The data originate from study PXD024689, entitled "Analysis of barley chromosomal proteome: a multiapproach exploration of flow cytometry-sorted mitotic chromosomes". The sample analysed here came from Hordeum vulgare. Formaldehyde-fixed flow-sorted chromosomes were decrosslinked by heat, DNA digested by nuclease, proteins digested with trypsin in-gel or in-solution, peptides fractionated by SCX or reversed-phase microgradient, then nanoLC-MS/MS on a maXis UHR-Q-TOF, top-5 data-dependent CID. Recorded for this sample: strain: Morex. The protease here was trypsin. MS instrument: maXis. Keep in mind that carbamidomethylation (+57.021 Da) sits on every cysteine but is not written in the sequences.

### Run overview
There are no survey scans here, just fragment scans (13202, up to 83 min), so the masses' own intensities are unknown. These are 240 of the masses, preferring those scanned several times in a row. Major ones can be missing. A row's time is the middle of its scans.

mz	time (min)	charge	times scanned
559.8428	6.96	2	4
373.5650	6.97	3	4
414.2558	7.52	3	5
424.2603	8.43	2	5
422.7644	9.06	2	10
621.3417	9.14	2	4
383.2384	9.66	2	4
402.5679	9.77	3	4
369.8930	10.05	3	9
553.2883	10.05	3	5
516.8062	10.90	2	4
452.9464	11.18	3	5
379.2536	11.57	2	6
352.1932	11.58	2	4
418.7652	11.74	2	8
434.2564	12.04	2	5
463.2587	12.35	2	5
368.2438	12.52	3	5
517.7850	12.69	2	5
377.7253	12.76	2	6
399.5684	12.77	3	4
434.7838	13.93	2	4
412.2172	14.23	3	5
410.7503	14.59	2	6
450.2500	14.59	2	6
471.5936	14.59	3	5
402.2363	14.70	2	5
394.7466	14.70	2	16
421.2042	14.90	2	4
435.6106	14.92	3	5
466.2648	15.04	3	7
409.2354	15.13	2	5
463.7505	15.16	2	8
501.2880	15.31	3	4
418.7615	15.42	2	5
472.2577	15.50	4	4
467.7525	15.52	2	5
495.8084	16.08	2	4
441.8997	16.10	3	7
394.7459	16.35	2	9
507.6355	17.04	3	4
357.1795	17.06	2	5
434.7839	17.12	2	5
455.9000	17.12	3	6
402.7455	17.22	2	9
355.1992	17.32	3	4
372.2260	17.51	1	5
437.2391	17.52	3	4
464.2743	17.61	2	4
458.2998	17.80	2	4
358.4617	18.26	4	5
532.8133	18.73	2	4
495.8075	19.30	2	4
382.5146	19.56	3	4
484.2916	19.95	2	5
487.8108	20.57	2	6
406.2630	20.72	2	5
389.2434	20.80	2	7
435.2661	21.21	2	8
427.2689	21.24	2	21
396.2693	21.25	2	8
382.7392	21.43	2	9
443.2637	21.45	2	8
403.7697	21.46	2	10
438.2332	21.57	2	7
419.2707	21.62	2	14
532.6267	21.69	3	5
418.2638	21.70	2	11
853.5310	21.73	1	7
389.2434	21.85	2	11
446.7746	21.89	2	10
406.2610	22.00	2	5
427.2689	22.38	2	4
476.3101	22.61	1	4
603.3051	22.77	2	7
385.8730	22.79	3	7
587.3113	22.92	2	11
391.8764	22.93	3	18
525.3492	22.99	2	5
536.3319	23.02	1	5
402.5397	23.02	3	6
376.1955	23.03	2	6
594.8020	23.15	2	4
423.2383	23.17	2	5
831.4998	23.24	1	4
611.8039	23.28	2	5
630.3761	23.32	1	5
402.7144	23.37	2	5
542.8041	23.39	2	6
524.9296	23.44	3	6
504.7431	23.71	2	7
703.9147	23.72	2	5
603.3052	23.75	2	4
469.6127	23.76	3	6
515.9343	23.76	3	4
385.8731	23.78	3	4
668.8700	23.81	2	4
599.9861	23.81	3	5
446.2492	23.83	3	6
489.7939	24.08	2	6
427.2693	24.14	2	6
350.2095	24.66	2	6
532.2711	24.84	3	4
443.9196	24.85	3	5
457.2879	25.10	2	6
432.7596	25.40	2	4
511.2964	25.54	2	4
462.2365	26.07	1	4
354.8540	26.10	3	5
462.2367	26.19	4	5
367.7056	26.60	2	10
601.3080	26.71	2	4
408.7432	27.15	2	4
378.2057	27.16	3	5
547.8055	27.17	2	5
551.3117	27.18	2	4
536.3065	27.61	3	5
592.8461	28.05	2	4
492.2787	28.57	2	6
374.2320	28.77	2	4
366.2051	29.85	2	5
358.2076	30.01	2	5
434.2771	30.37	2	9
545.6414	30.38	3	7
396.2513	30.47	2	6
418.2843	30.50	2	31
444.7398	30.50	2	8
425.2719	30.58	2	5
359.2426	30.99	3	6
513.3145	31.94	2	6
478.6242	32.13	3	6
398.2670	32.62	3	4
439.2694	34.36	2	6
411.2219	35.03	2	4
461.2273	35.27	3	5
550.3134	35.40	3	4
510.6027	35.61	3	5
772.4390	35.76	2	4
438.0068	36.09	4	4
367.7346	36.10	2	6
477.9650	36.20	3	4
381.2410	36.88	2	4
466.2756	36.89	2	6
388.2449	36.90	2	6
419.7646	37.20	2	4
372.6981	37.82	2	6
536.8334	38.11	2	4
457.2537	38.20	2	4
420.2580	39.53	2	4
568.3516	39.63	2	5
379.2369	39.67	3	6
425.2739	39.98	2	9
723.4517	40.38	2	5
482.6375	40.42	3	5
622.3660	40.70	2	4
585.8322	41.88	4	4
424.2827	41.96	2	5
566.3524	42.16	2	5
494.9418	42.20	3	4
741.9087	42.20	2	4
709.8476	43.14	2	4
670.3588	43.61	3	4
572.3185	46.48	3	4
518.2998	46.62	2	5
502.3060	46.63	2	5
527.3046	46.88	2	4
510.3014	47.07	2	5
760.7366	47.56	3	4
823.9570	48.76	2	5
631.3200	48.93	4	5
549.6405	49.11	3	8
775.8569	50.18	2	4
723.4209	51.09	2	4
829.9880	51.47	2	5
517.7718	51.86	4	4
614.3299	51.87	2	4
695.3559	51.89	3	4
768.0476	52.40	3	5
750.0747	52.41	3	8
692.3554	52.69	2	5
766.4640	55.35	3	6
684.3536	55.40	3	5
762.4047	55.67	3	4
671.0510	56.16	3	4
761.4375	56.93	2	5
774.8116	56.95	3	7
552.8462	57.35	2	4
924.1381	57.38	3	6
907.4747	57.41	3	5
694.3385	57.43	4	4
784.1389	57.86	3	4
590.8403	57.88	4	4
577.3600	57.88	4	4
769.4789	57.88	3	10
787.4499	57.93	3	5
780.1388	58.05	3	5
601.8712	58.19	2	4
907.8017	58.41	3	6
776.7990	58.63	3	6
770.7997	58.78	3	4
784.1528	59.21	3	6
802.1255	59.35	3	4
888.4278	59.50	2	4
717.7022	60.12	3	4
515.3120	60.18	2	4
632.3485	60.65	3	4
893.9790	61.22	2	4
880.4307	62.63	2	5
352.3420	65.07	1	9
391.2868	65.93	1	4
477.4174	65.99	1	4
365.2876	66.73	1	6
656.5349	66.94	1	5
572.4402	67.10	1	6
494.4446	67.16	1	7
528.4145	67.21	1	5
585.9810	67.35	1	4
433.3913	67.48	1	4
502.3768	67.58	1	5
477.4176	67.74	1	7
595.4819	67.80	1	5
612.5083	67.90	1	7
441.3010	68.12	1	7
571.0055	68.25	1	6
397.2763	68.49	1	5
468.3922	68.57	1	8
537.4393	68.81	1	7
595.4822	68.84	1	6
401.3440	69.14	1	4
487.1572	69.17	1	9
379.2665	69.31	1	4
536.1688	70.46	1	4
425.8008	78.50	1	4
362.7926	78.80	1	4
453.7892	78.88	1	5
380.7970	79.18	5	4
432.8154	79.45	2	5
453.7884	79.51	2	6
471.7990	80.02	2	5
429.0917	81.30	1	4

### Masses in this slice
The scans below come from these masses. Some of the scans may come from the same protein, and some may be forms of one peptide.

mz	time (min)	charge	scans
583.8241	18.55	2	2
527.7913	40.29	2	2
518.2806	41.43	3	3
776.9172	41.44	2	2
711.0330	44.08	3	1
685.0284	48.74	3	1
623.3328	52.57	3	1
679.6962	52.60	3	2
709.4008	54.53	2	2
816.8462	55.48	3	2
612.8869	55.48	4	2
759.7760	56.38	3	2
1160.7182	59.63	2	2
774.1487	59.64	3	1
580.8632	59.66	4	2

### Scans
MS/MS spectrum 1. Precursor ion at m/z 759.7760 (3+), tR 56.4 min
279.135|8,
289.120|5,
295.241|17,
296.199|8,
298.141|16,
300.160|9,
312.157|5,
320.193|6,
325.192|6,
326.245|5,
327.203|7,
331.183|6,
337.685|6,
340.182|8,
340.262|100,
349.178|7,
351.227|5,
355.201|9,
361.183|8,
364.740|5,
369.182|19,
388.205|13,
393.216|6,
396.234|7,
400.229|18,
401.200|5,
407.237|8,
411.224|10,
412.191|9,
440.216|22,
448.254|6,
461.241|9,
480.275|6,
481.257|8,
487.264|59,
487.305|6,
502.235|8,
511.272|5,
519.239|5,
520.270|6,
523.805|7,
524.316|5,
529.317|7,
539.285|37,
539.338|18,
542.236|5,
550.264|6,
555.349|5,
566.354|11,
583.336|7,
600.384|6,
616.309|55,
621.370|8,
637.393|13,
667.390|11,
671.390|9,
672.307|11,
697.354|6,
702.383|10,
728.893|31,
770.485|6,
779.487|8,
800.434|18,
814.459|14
What each peak is:
int PEA: 298.141
b3: 340.262
int PEAA: 369.182
y4: 400.229
int IPEA: 411.224
int PEAAA: 440.216
y9-H2O^2+: 448.254
y5: 487.264
int PEAAAV: 539.285
b5: 566.354
y6: 616.309
b6: 637.393
y8: 800.434
What it could be:
1) IIIPEAAAVKFPNLALESPAGR (probable, 90%)
Protein: Mitochondrial ATPase complex subunit ATP10 (LOC123426897, A0A8I6X152)

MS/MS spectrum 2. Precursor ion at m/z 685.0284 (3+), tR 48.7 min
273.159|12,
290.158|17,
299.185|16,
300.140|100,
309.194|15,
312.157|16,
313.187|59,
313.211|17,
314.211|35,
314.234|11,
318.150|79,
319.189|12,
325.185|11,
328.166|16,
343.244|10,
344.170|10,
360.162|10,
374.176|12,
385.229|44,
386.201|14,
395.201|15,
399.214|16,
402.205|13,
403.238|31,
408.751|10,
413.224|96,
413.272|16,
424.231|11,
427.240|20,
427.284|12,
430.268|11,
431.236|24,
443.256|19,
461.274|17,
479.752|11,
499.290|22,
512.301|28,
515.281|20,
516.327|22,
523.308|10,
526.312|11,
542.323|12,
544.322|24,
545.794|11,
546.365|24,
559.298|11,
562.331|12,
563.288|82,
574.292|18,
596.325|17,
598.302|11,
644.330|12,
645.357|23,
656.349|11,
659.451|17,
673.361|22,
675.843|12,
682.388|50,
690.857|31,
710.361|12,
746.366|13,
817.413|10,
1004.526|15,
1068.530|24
What each peak is:
a3: 290.158
b3-H2O: 300.140
int SIL: 314.211
b3: 318.150
y3: 395.201
a4: 403.238
b4-H2O: 413.224
b4: 431.236
int SILE: 443.256
y5-CH4SO: 499.290
a5: 516.327
b5-H2O: 526.312
b5: 544.322
y5: 563.288
b6: 673.361
y12^2+: 690.857
y6: 710.361
y13-H2O^2+: 746.366
y9-CH4SO: 1004.526
y9: 1068.530
What it could be:
1) MVSILEPSKPNFFPAM(+15.99)TK (probable, 90%)
Protein: Pyruvate kinase (LOC123399664, F2CX32)

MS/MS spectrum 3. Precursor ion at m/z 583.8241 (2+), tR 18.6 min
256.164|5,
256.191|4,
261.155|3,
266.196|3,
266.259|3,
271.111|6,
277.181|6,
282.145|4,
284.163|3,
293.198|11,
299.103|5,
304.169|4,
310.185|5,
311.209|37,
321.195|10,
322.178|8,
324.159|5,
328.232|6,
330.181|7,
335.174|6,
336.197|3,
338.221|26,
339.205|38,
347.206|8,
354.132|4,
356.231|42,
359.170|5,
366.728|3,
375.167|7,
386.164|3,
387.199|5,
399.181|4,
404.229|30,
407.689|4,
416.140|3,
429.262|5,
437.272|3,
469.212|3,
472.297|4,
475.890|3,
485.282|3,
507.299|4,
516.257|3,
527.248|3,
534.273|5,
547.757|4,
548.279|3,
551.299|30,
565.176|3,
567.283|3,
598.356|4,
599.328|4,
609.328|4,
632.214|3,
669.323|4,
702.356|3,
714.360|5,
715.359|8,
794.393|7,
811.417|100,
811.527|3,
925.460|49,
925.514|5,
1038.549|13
What each peak is: none made
What it could be: not identified

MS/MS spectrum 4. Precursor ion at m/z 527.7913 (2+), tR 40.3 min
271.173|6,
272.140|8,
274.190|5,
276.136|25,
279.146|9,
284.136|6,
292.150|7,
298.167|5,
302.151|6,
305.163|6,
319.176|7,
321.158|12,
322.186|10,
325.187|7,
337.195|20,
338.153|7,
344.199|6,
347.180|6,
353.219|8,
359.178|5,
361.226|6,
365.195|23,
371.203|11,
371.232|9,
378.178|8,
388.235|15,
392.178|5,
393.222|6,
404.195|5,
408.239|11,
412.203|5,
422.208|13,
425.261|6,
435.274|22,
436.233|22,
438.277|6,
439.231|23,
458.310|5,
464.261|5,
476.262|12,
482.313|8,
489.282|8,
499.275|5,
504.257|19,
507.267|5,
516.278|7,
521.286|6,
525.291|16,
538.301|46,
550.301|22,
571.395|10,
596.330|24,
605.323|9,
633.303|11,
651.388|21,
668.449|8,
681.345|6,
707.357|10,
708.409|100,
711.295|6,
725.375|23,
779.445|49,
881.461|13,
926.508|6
What each peak is:
b3: 276.136
y2-NH3: 321.158
int GLVT: 371.232
b5: 404.195
y3-NH3: 422.208
y3: 439.231
y9^2+: 499.275
y4: 538.301
y5: 651.388
y6: 708.409
y7: 779.445
y8: 926.508
What it could be:
1) GAFAGLVTYR (confident, 99%)
Protein: Predicted protein (LOC123451838, F2CUD8)

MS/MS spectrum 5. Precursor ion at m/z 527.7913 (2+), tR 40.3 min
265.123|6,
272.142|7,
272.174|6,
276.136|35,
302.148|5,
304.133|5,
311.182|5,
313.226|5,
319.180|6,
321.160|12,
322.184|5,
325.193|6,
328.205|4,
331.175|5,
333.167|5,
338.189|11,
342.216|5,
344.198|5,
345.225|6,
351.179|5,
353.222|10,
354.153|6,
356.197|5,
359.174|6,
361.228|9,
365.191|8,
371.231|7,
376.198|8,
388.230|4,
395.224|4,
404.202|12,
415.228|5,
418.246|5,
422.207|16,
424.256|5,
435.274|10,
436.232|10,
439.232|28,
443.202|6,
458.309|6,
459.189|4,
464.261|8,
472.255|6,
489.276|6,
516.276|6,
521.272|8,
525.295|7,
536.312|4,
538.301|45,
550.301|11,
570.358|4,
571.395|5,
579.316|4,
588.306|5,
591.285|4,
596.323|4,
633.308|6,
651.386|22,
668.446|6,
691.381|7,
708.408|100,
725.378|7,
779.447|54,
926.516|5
Same precursor as scan 4 and at about the same time. Recurring here: scan 4's b3, y3, y4, y5, y6, y7 and y8.
What each peak is:
b3: 276.136
y2-NH3: 321.160
int GLVT: 371.231
y3-NH3: 422.207
y3: 439.232
y4-NH3: 521.272
y4: 538.301
y5: 651.386
y6-NH3: 691.381
y6: 708.408
y7: 779.447
y8: 926.516
What it could be:
1) GAFAGLVTYR (confident, 99%)
Protein: Predicted protein (LOC123451838, F2CUD8)

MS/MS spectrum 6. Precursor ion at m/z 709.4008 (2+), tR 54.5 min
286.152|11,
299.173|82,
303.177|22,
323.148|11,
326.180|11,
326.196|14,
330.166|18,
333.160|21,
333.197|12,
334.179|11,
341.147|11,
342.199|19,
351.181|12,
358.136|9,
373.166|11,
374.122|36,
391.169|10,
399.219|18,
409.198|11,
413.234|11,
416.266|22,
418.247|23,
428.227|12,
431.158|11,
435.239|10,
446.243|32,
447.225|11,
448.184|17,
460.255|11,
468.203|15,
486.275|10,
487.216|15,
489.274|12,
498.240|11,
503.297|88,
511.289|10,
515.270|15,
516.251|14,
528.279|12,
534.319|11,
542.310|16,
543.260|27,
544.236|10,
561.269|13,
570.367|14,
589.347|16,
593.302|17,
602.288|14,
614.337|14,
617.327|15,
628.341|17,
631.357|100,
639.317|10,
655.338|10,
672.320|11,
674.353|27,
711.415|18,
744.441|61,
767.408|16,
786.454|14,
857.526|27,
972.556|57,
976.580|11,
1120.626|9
What each peak is:
y2-NH3: 286.152
b3: 299.173
y2: 303.177
int GQF: 333.160
y3: 416.266
a4: 418.247
b4-H2O: 428.227
b4: 446.243
int GQFD: 448.184
y4-NH3: 486.275
int FDLL: 489.274
y4: 503.297
b5-H2O: 543.260
b5: 561.269
y5-NH3: 614.337
y5: 631.357
b6: 674.353
y6: 744.441
y7: 857.526
y8: 972.556
What it could be:
1) LGQFDLLQSLQR (confident, 99%)
Protein: GYF domain-containing protein (LOC123445275, A0A8I6X6C0)

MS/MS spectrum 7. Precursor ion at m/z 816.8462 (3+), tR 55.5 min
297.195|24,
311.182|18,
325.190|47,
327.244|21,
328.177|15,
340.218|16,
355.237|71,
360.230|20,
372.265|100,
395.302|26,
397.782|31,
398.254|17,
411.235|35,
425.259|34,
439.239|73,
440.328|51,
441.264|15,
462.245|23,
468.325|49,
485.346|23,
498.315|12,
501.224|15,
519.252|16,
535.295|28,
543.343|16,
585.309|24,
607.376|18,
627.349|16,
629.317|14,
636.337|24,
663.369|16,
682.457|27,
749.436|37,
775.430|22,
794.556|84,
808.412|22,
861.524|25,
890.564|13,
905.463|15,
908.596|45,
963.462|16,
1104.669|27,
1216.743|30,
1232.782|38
What each peak is:
int IPN: 325.190
a4: 327.244
b4: 355.237
y3: 372.265
y7^2+: 397.782
a5: 440.328
b5: 468.325
y4: 485.346
b7: 682.457
y7: 794.556
b9: 890.564
y8: 908.596
b13: 1216.743
y11: 1232.782
What it could be:
1) LLAGITIAHGGVIPNINPVLLPKK (probable, 90%)
Protein: Histone H2A (LOC123403568, A0A8I7BGJ1)

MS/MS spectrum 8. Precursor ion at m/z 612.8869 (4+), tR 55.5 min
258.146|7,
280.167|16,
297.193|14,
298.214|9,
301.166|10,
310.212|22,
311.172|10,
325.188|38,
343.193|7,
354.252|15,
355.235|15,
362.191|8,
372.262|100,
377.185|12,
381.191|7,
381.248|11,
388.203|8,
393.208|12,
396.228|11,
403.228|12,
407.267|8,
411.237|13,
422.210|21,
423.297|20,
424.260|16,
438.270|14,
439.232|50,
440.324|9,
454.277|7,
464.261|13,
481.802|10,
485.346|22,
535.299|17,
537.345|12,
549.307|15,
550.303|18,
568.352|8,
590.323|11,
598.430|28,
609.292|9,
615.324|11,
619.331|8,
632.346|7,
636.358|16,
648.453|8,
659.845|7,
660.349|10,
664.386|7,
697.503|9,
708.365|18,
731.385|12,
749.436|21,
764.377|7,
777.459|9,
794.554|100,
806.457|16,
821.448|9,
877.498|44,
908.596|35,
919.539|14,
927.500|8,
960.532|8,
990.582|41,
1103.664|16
The same neutral mass as scan 7, at another charge and at about the same time. Recurring here: scan 7's b4, y3, y4, y7 and y8.
What each peak is:
b3: 298.214
int VIP: 310.212
int NPV: 311.172
int IPN: 325.188
y3-H2O: 354.252
b4: 355.235
y3: 372.262
int PVLL: 423.297
int VIPN: 424.260
int IPNI: 438.270
int PNIN: 439.232
y4: 485.346
y5: 598.430
y6: 697.503
y7: 794.554
y8: 908.596
b12: 1103.664
What it could be:
1) LLAGITIAHGGVIPNINPVLLPKK (probable, 90%)
Protein: Histone H2A (LOC123403568, A0A8I7BGJ1)

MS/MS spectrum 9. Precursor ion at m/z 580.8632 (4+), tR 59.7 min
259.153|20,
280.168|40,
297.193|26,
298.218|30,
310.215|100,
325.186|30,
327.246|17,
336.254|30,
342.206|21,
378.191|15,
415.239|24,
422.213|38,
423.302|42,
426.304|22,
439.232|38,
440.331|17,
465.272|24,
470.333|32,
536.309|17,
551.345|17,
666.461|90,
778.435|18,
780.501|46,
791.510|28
Relative to scan 8, this peptide measures about 128.09 Da lighter. The peaks in common include that scan's b3. Moved by the same mass: scan 8's y5 to 470.333 (y4 here), y7 to 666.461 (y6 here), y8 to 780.501 (y7 here).
What each peak is:
b3: 298.218
int VIP: 310.215
int IPN: 325.186
int PNIN: 439.232
y4: 470.333
b6-H2O: 551.345
y6: 666.461
y7: 780.501
What it could be:
1) LLAGITIAHGGVIPNINPVLLPK (possible, 60%)
2) something else (possible, 40%)
Protein: Histone H2A (LOC123403568, A0A8I7BGJ1), if the peptide is right

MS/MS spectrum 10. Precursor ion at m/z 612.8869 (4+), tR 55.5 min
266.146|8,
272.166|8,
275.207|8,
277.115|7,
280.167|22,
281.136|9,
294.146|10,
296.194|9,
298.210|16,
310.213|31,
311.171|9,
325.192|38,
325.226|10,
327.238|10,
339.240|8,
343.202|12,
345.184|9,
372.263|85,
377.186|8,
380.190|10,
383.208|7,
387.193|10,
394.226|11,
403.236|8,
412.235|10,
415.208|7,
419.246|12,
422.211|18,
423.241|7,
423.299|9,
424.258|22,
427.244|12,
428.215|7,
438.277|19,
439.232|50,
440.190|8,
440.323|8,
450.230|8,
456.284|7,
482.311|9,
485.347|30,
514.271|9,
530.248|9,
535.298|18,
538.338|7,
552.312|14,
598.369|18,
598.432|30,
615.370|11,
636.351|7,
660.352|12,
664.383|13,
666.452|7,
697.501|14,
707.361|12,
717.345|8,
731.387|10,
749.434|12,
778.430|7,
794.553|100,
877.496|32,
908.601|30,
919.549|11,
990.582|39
Same precursor as scan 8 and at about the same time. Shared peaks include scan 8's b3, y3, y4, y5, y6, y7 and y8.
What each peak is:
y2: 275.207
b3: 298.210
int VIP: 310.213
int NPV: 311.171
int LPK: 339.240
int AGIT: 343.202
y3: 372.263
int PVLL: 423.299
int VIPN: 424.258
int PNIN: 439.232
y13^3+: 482.311
y4: 485.347
y5: 598.432
y6: 697.501
y7: 794.553
y8: 908.601
What it could be:
1) LLAGITIAHGGVIPNINPVLLPKK (probable, 90%)
Protein: Histone H2A (LOC123403568, A0A8I7BGJ1)

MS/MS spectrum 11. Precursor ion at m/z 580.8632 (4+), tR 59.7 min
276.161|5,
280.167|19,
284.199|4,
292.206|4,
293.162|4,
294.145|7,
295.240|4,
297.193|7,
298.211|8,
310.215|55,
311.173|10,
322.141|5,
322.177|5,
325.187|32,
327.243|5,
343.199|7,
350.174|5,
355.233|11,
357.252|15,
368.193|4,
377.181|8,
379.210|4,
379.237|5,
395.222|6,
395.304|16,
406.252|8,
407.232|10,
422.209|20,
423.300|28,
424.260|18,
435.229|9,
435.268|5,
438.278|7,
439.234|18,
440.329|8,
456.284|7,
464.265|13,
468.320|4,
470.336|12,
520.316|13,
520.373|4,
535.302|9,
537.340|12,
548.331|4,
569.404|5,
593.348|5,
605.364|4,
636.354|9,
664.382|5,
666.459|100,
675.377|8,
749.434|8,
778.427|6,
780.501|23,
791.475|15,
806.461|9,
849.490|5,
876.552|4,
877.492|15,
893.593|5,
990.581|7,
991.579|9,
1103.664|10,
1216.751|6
Against scan 7, the neutral mass is about 128.09 Da lighter. Recurring here: that scan's b4, b5 and b13. Shifted by that mass: that scan's y4 to 357.252 (y3 here), y7 to 666.459 (y6 here), y8 to 780.501 (y7 here).
What each peak is:
b3: 298.211
int VIP: 310.215
int NPV: 311.173
int IPN: 325.187
a4: 327.243
int AGIT: 343.199
b4: 355.233
y3: 357.252
int IAHG: 379.210
int PVLL: 423.300
int VIPN: 424.260
int PNIN: 439.234
b5: 468.320
y4: 470.336
y5: 569.404
y6: 666.459
y7: 780.501
y8-NH3: 876.552
y8: 893.593
b12: 1103.664
b13: 1216.751
What it could be:
1) LLAGITIAHGGVIPNINPVLLPK (confident, 99%)
Protein: Histone H2A (LOC123403568, A0A8I7BGJ1)

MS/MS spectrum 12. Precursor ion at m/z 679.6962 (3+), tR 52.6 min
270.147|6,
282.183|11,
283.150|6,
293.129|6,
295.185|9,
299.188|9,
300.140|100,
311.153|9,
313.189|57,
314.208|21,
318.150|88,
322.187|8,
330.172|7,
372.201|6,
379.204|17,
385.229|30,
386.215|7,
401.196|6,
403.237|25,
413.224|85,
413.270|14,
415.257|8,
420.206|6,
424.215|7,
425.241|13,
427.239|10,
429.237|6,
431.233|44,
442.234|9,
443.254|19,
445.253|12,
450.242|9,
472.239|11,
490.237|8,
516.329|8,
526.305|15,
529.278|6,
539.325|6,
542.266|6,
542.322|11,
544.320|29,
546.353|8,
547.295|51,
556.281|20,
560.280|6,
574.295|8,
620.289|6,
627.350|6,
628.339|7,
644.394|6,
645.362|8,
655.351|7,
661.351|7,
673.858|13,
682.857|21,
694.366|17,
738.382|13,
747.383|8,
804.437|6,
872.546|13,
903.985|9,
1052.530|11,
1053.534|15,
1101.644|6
Against scan 2, this peptide measures about 16.00 Da lighter. Recurring here: scan 2's b3, b4 and b5. Shifted by that mass, divided by the ion's charge: that scan's y3 to 379.204, y5 to 547.295, y6 to 694.366, y9 to 1052.530, y12^2+ to 682.857.
What each peak is:
b3-H2O: 300.140
int PSK: 313.189
int SIL: 314.208
b3: 318.150
y3: 379.204
b4-H2O: 413.224
b4: 431.233
int EPSK: 442.234
int SILE: 443.254
y4: 450.242
a5: 516.329
b5-H2O: 526.305
y5-H2O: 529.278
b5: 544.320
y5: 547.295
b6-H2O: 655.351
y12-H2O^2+: 673.858
y12^2+: 682.857
y6: 694.366
y13-H2O^2+: 738.382
y13^2+: 747.383
y16^2+: 903.985
y9: 1052.530
What it could be:
1) MVSILEPSKPNFFPAMTK (confident, 99%)
Protein: Pyruvate kinase (LOC123399664, F2CX32)

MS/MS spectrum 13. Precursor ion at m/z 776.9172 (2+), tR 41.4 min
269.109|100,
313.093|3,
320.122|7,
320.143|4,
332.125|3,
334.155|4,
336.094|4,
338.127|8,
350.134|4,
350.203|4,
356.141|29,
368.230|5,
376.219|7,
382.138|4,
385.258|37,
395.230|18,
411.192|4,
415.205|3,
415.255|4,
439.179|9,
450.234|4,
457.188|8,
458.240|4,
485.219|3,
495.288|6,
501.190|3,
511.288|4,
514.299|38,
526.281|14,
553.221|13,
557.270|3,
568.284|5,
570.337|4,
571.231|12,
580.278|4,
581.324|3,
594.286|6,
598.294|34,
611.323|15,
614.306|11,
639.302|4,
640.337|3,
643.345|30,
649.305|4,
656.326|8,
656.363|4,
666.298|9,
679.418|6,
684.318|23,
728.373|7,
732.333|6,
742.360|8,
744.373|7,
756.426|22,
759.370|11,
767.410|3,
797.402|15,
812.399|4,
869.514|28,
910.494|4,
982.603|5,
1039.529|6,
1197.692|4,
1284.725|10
What each peak is:
b2: 269.109
b3-H2O: 338.127
b3: 356.141
y3-NH3: 368.230
y3: 385.258
b4-H2O: 439.179
b4: 457.188
y4: 514.299
b5-H2O: 553.221
b5: 571.231
y5: 643.345
a6: 656.326
b6: 684.318
y6: 756.426
b7: 797.402
y7: 869.514
b8: 910.494
y8: 982.603
b9: 1039.529
y10: 1197.692
y11: 1284.725
What it could be:
1) MHSTNLLLEEPIR (confident, 99%)
Protein: Pyruvate kinase (LOC123399664, F2CX32)

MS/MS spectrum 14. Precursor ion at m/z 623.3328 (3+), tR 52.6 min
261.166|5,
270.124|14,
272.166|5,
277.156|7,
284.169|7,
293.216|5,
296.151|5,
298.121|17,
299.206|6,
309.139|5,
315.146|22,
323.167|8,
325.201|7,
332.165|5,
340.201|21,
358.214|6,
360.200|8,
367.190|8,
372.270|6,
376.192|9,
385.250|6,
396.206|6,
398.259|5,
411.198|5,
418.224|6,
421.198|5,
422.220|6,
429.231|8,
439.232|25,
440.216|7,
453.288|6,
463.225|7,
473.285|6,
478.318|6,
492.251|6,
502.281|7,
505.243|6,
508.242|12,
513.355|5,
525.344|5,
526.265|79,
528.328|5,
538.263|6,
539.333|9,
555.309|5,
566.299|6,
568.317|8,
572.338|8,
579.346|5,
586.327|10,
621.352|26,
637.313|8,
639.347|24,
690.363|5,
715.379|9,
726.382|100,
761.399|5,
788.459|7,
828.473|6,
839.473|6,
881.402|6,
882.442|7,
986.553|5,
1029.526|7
What each peak is:
b3: 315.146
int PNK: 340.201
y3: 439.232
y4: 526.265
b6-NH3: 637.313
y5: 639.347
b13^2+: 715.379
y6: 726.382
y7: 839.473
b8: 882.442
b9: 1029.526
What it could be:
1) WGAPNKIDFLSLSYTR (probable, 90%)
Protein: Pyruvate kinase (LOC123399664, F2CX32)

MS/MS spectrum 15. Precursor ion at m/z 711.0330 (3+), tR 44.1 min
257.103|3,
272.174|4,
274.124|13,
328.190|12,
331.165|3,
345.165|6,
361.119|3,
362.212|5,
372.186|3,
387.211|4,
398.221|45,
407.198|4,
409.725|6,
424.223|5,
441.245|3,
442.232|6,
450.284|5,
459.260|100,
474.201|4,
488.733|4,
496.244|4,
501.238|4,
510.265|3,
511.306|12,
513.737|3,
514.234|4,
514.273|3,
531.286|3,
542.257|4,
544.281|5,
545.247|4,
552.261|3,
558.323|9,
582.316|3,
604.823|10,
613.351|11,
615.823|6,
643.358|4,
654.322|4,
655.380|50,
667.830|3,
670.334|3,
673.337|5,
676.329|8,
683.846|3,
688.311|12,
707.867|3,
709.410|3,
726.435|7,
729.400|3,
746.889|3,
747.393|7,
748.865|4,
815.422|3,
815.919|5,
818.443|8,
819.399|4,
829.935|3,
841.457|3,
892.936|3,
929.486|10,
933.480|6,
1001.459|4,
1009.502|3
What each peak is:
b2: 274.124
b3: 345.165
b8-H2O^2+: 442.232
y3: 450.284
b4: 474.201
b5: 545.247
y4: 613.351
y9^2+: 615.823
y16^3+: 673.337
y5-NH3: 709.410
y5: 726.435
y11^2+: 729.400
y6: 841.457
y15^2+: 929.486
y16^2+: 1009.502
What it could be:
1) ICAEAEKVFNQDLYFKR (confident, 99%)
Protein: Pyruvate kinase (LOC123399664, F2CX32)

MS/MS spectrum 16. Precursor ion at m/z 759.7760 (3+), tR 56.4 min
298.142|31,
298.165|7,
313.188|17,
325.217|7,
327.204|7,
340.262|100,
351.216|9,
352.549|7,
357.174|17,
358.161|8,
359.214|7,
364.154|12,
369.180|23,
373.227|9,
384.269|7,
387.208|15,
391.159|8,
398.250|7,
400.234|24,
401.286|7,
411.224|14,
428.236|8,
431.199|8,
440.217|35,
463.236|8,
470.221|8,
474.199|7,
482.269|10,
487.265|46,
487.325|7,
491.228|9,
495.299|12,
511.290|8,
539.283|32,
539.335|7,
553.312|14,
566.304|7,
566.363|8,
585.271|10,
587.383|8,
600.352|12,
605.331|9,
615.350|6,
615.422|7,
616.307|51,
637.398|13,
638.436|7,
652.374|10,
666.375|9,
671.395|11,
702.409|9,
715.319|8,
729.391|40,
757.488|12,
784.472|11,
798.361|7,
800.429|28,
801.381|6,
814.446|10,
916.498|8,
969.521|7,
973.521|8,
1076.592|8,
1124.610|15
The same precursor as scan 1 and at about the same time. The peaks in common include scan 1's b3, b5, b6, y4, y5, y6 and y8.
What each peak is:
int PEA: 298.142
int AAAV: 313.188
b3: 340.262
int PEAA: 369.180
int KFP: 373.227
y4: 400.234
int IPEA: 411.224
int PEAAA: 440.217
y5: 487.265
b10-NH3^2+: 495.299
int PEAAAV: 539.283
b5: 566.363
y6: 616.307
b6: 637.398
y7: 729.391
y8: 800.429
y19^2+: 969.521
y11: 1124.610
What it could be:
1) IIIPEAAAVKFPNLALESPAGR (probable, 90%)
Protein: Mitochondrial ATPase complex subunit ATP10 (LOC123426897, A0A8I6X152)

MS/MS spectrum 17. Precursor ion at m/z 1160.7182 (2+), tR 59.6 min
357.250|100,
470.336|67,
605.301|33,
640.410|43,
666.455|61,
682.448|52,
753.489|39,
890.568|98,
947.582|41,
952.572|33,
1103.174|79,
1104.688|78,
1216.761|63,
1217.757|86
Same neutral mass as scan 11, at another charge and at about the same time. Recurring here: scan 11's b13, y3, y4 and y6.
What each peak is:
y3: 357.250
y4: 470.336
y6: 666.455
b7: 682.448
b8: 753.489
b10: 947.582
y10: 1104.688
b13: 1216.761
y11: 1217.757
What it could be:
1) LLAGITIAHGGVIPNINPVLLPK (probable, 90%)
Protein: Histone H2A (LOC123403568, A0A8I7BGJ1)

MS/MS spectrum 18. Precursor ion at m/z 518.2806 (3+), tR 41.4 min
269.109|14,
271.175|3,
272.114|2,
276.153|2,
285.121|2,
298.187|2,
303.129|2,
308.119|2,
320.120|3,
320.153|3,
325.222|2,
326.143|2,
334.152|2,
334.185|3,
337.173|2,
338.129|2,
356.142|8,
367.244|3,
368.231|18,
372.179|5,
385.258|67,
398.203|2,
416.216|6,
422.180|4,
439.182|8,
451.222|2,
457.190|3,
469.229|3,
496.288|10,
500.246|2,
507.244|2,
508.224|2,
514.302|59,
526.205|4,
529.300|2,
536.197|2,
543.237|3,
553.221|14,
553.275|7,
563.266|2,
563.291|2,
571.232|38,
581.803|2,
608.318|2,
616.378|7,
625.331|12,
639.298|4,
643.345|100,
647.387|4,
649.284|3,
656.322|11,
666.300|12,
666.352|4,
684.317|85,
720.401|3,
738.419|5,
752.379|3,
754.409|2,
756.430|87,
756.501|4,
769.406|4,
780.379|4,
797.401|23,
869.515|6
The same neutral mass as scan 13, at another charge and at about the same time. The peaks in common include that scan's b5, b6, b7, y3, y4, y5, y6 and y7.
What each peak is:
b2: 269.109
y2-NH3: 271.175
b6-NH3^2+: 334.152
b3-H2O: 338.129
b3: 356.142
y3-NH3: 368.231
int LEE: 372.179
y3: 385.258
int STNL: 416.216
b4-H2O: 439.182
b4: 457.190
int LEEP: 469.229
y4-H2O: 496.288
y4: 514.302
a5: 543.237
b5-H2O: 553.221
b5: 571.232
y5-H2O: 625.331
y5: 643.345
a6: 656.322
b6: 684.317
y6-H2O: 738.419
y6: 756.430
a7: 769.406
b7-NH3: 780.379
b7: 797.401
y7: 869.515
What it could be:
1) MHSTNLLLEEPIR (confident, 99%)
Protein: Pyruvate kinase (LOC123399664, F2CX32)

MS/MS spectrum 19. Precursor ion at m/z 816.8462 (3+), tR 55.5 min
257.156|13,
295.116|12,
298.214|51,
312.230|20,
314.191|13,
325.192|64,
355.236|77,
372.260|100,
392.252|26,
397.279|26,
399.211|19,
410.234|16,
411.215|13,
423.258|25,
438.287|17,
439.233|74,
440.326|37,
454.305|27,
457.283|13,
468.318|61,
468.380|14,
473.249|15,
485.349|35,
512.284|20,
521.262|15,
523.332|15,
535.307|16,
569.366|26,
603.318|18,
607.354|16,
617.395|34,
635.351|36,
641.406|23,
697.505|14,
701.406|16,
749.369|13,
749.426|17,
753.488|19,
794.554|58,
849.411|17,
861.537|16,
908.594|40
The same precursor as scan 7 and at about the same time. Recurring here: scan 7's b4, b5, y3, y4, y7 and y8.
What each peak is:
b3: 298.214
b4: 355.236
y3: 372.260
int PNIN: 439.233
a5: 440.326
b5: 468.318
y4: 485.349
b6: 569.366
int PNINPV: 635.351
y6: 697.505
b8: 753.488
y7: 794.554
y8: 908.594
What it could be:
1) LLAGITIAHGGVIPNINPVLLPKK (probable, 90%)
Protein: Histone H2A (LOC123403568, A0A8I7BGJ1)

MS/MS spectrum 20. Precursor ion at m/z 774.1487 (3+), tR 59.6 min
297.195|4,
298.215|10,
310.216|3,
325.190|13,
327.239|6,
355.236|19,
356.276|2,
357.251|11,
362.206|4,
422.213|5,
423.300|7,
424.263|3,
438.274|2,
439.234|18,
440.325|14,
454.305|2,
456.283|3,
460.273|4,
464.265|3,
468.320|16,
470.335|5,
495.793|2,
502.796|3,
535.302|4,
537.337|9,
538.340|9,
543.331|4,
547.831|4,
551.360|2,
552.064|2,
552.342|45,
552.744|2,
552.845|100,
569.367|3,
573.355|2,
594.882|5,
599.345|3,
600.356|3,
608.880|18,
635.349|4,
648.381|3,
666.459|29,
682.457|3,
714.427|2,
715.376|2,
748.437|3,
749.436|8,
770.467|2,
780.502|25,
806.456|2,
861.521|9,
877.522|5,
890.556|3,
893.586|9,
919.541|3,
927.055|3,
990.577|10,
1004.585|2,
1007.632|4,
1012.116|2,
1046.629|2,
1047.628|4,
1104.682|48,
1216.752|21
Same neutral mass as scan 11, in a different charge state and at about the same time. Shared peaks include that scan's b4, b5, b13, y3, y4, y6, y7 and y8.
What each peak is:
b3: 298.215
int VIP: 310.216
int IPN: 325.190
a4: 327.239
b4: 355.236
y3: 357.251
int PVLL: 423.300
int IPNI: 438.274
int PNIN: 439.234
a5: 440.325
b5: 468.320
y4: 470.335
b11^2+: 502.796
b12-H2O^2+: 543.331
b6-H2O: 551.360
b12^2+: 552.342
y10^2+: 552.845
b6: 569.367
b13^2+: 608.880
y6: 666.459
b7: 682.457
b15^2+: 714.427
y7: 780.502
b9: 890.556
y8: 893.586
y18^2+: 927.055
b11: 1004.585
y9: 1007.632
y20^2+: 1012.116
y21^2+: 1047.628
y10: 1104.682
b13: 1216.752
What it could be:
1) LLAGITIAHGGVIPNINPVLLPK (confident, 99%)
Protein: Histone H2A (LOC123403568, A0A8I7BGJ1)

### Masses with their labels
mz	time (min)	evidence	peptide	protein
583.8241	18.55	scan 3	unassigned	-
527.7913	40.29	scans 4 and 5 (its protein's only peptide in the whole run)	GAFAGLVTYR	Predicted protein (F2CUD8) (rests on one peptide)
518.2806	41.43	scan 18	MHSTNLLLEEPIR	Pyruvate kinase (F2CX32)
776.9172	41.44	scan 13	MHSTNLLLEEPIR	Pyruvate kinase (F2CX32)
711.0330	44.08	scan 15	ICAEAEKVFNQDLYFKR	Pyruvate kinase (F2CX32)
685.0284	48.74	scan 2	MVSILEPSKPNFFPAM(+15.99)TK	Pyruvate kinase (F2CX32)
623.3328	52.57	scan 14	WGAPNKIDFLSLSYTR	Pyruvate kinase (F2CX32)
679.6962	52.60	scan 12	MVSILEPSKPNFFPAMTK	Pyruvate kinase (F2CX32)
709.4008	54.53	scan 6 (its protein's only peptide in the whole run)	LGQFDLLQSLQR	GYF domain-containing protein (A0A8I6X6C0) (rests on one peptide)
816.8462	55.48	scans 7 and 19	LLAGITIAHGGVIPNINPVLLPKK	Histone H2A (A0A8I7BGJ1)
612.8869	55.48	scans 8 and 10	LLAGITIAHGGVIPNINPVLLPKK	Histone H2A (A0A8I7BGJ1)
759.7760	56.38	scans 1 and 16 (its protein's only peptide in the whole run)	IIIPEAAAVKFPNLALESPAGR	Mitochondrial ATPase complex subunit ATP10 (A0A8I6X152) (rests on one peptide)
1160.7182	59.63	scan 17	LLAGITIAHGGVIPNINPVLLPK	Histone H2A (A0A8I7BGJ1)
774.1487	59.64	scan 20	LLAGITIAHGGVIPNINPVLLPK	Histone H2A (A0A8I7BGJ1)
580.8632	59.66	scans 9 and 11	LLAGITIAHGGVIPNINPVLLPK	Histone H2A (A0A8I7BGJ1)

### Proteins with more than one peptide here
- Scans 2, 12, 13, 14, 15 and 18: 4 peptides of Pyruvate kinase (LOC123399664, F2CX32). These scans cover residues 1-31, 215-230 and 366-382 of its 527 residues.
- Scans 7, 8, 10, 11, 17, 19 and 20: 2 peptides of Histone H2A (LOC123403568, A0A8I7BGJ1). These scans cover residues 110-133 of its 155 residues. Scan 9 may belong here too.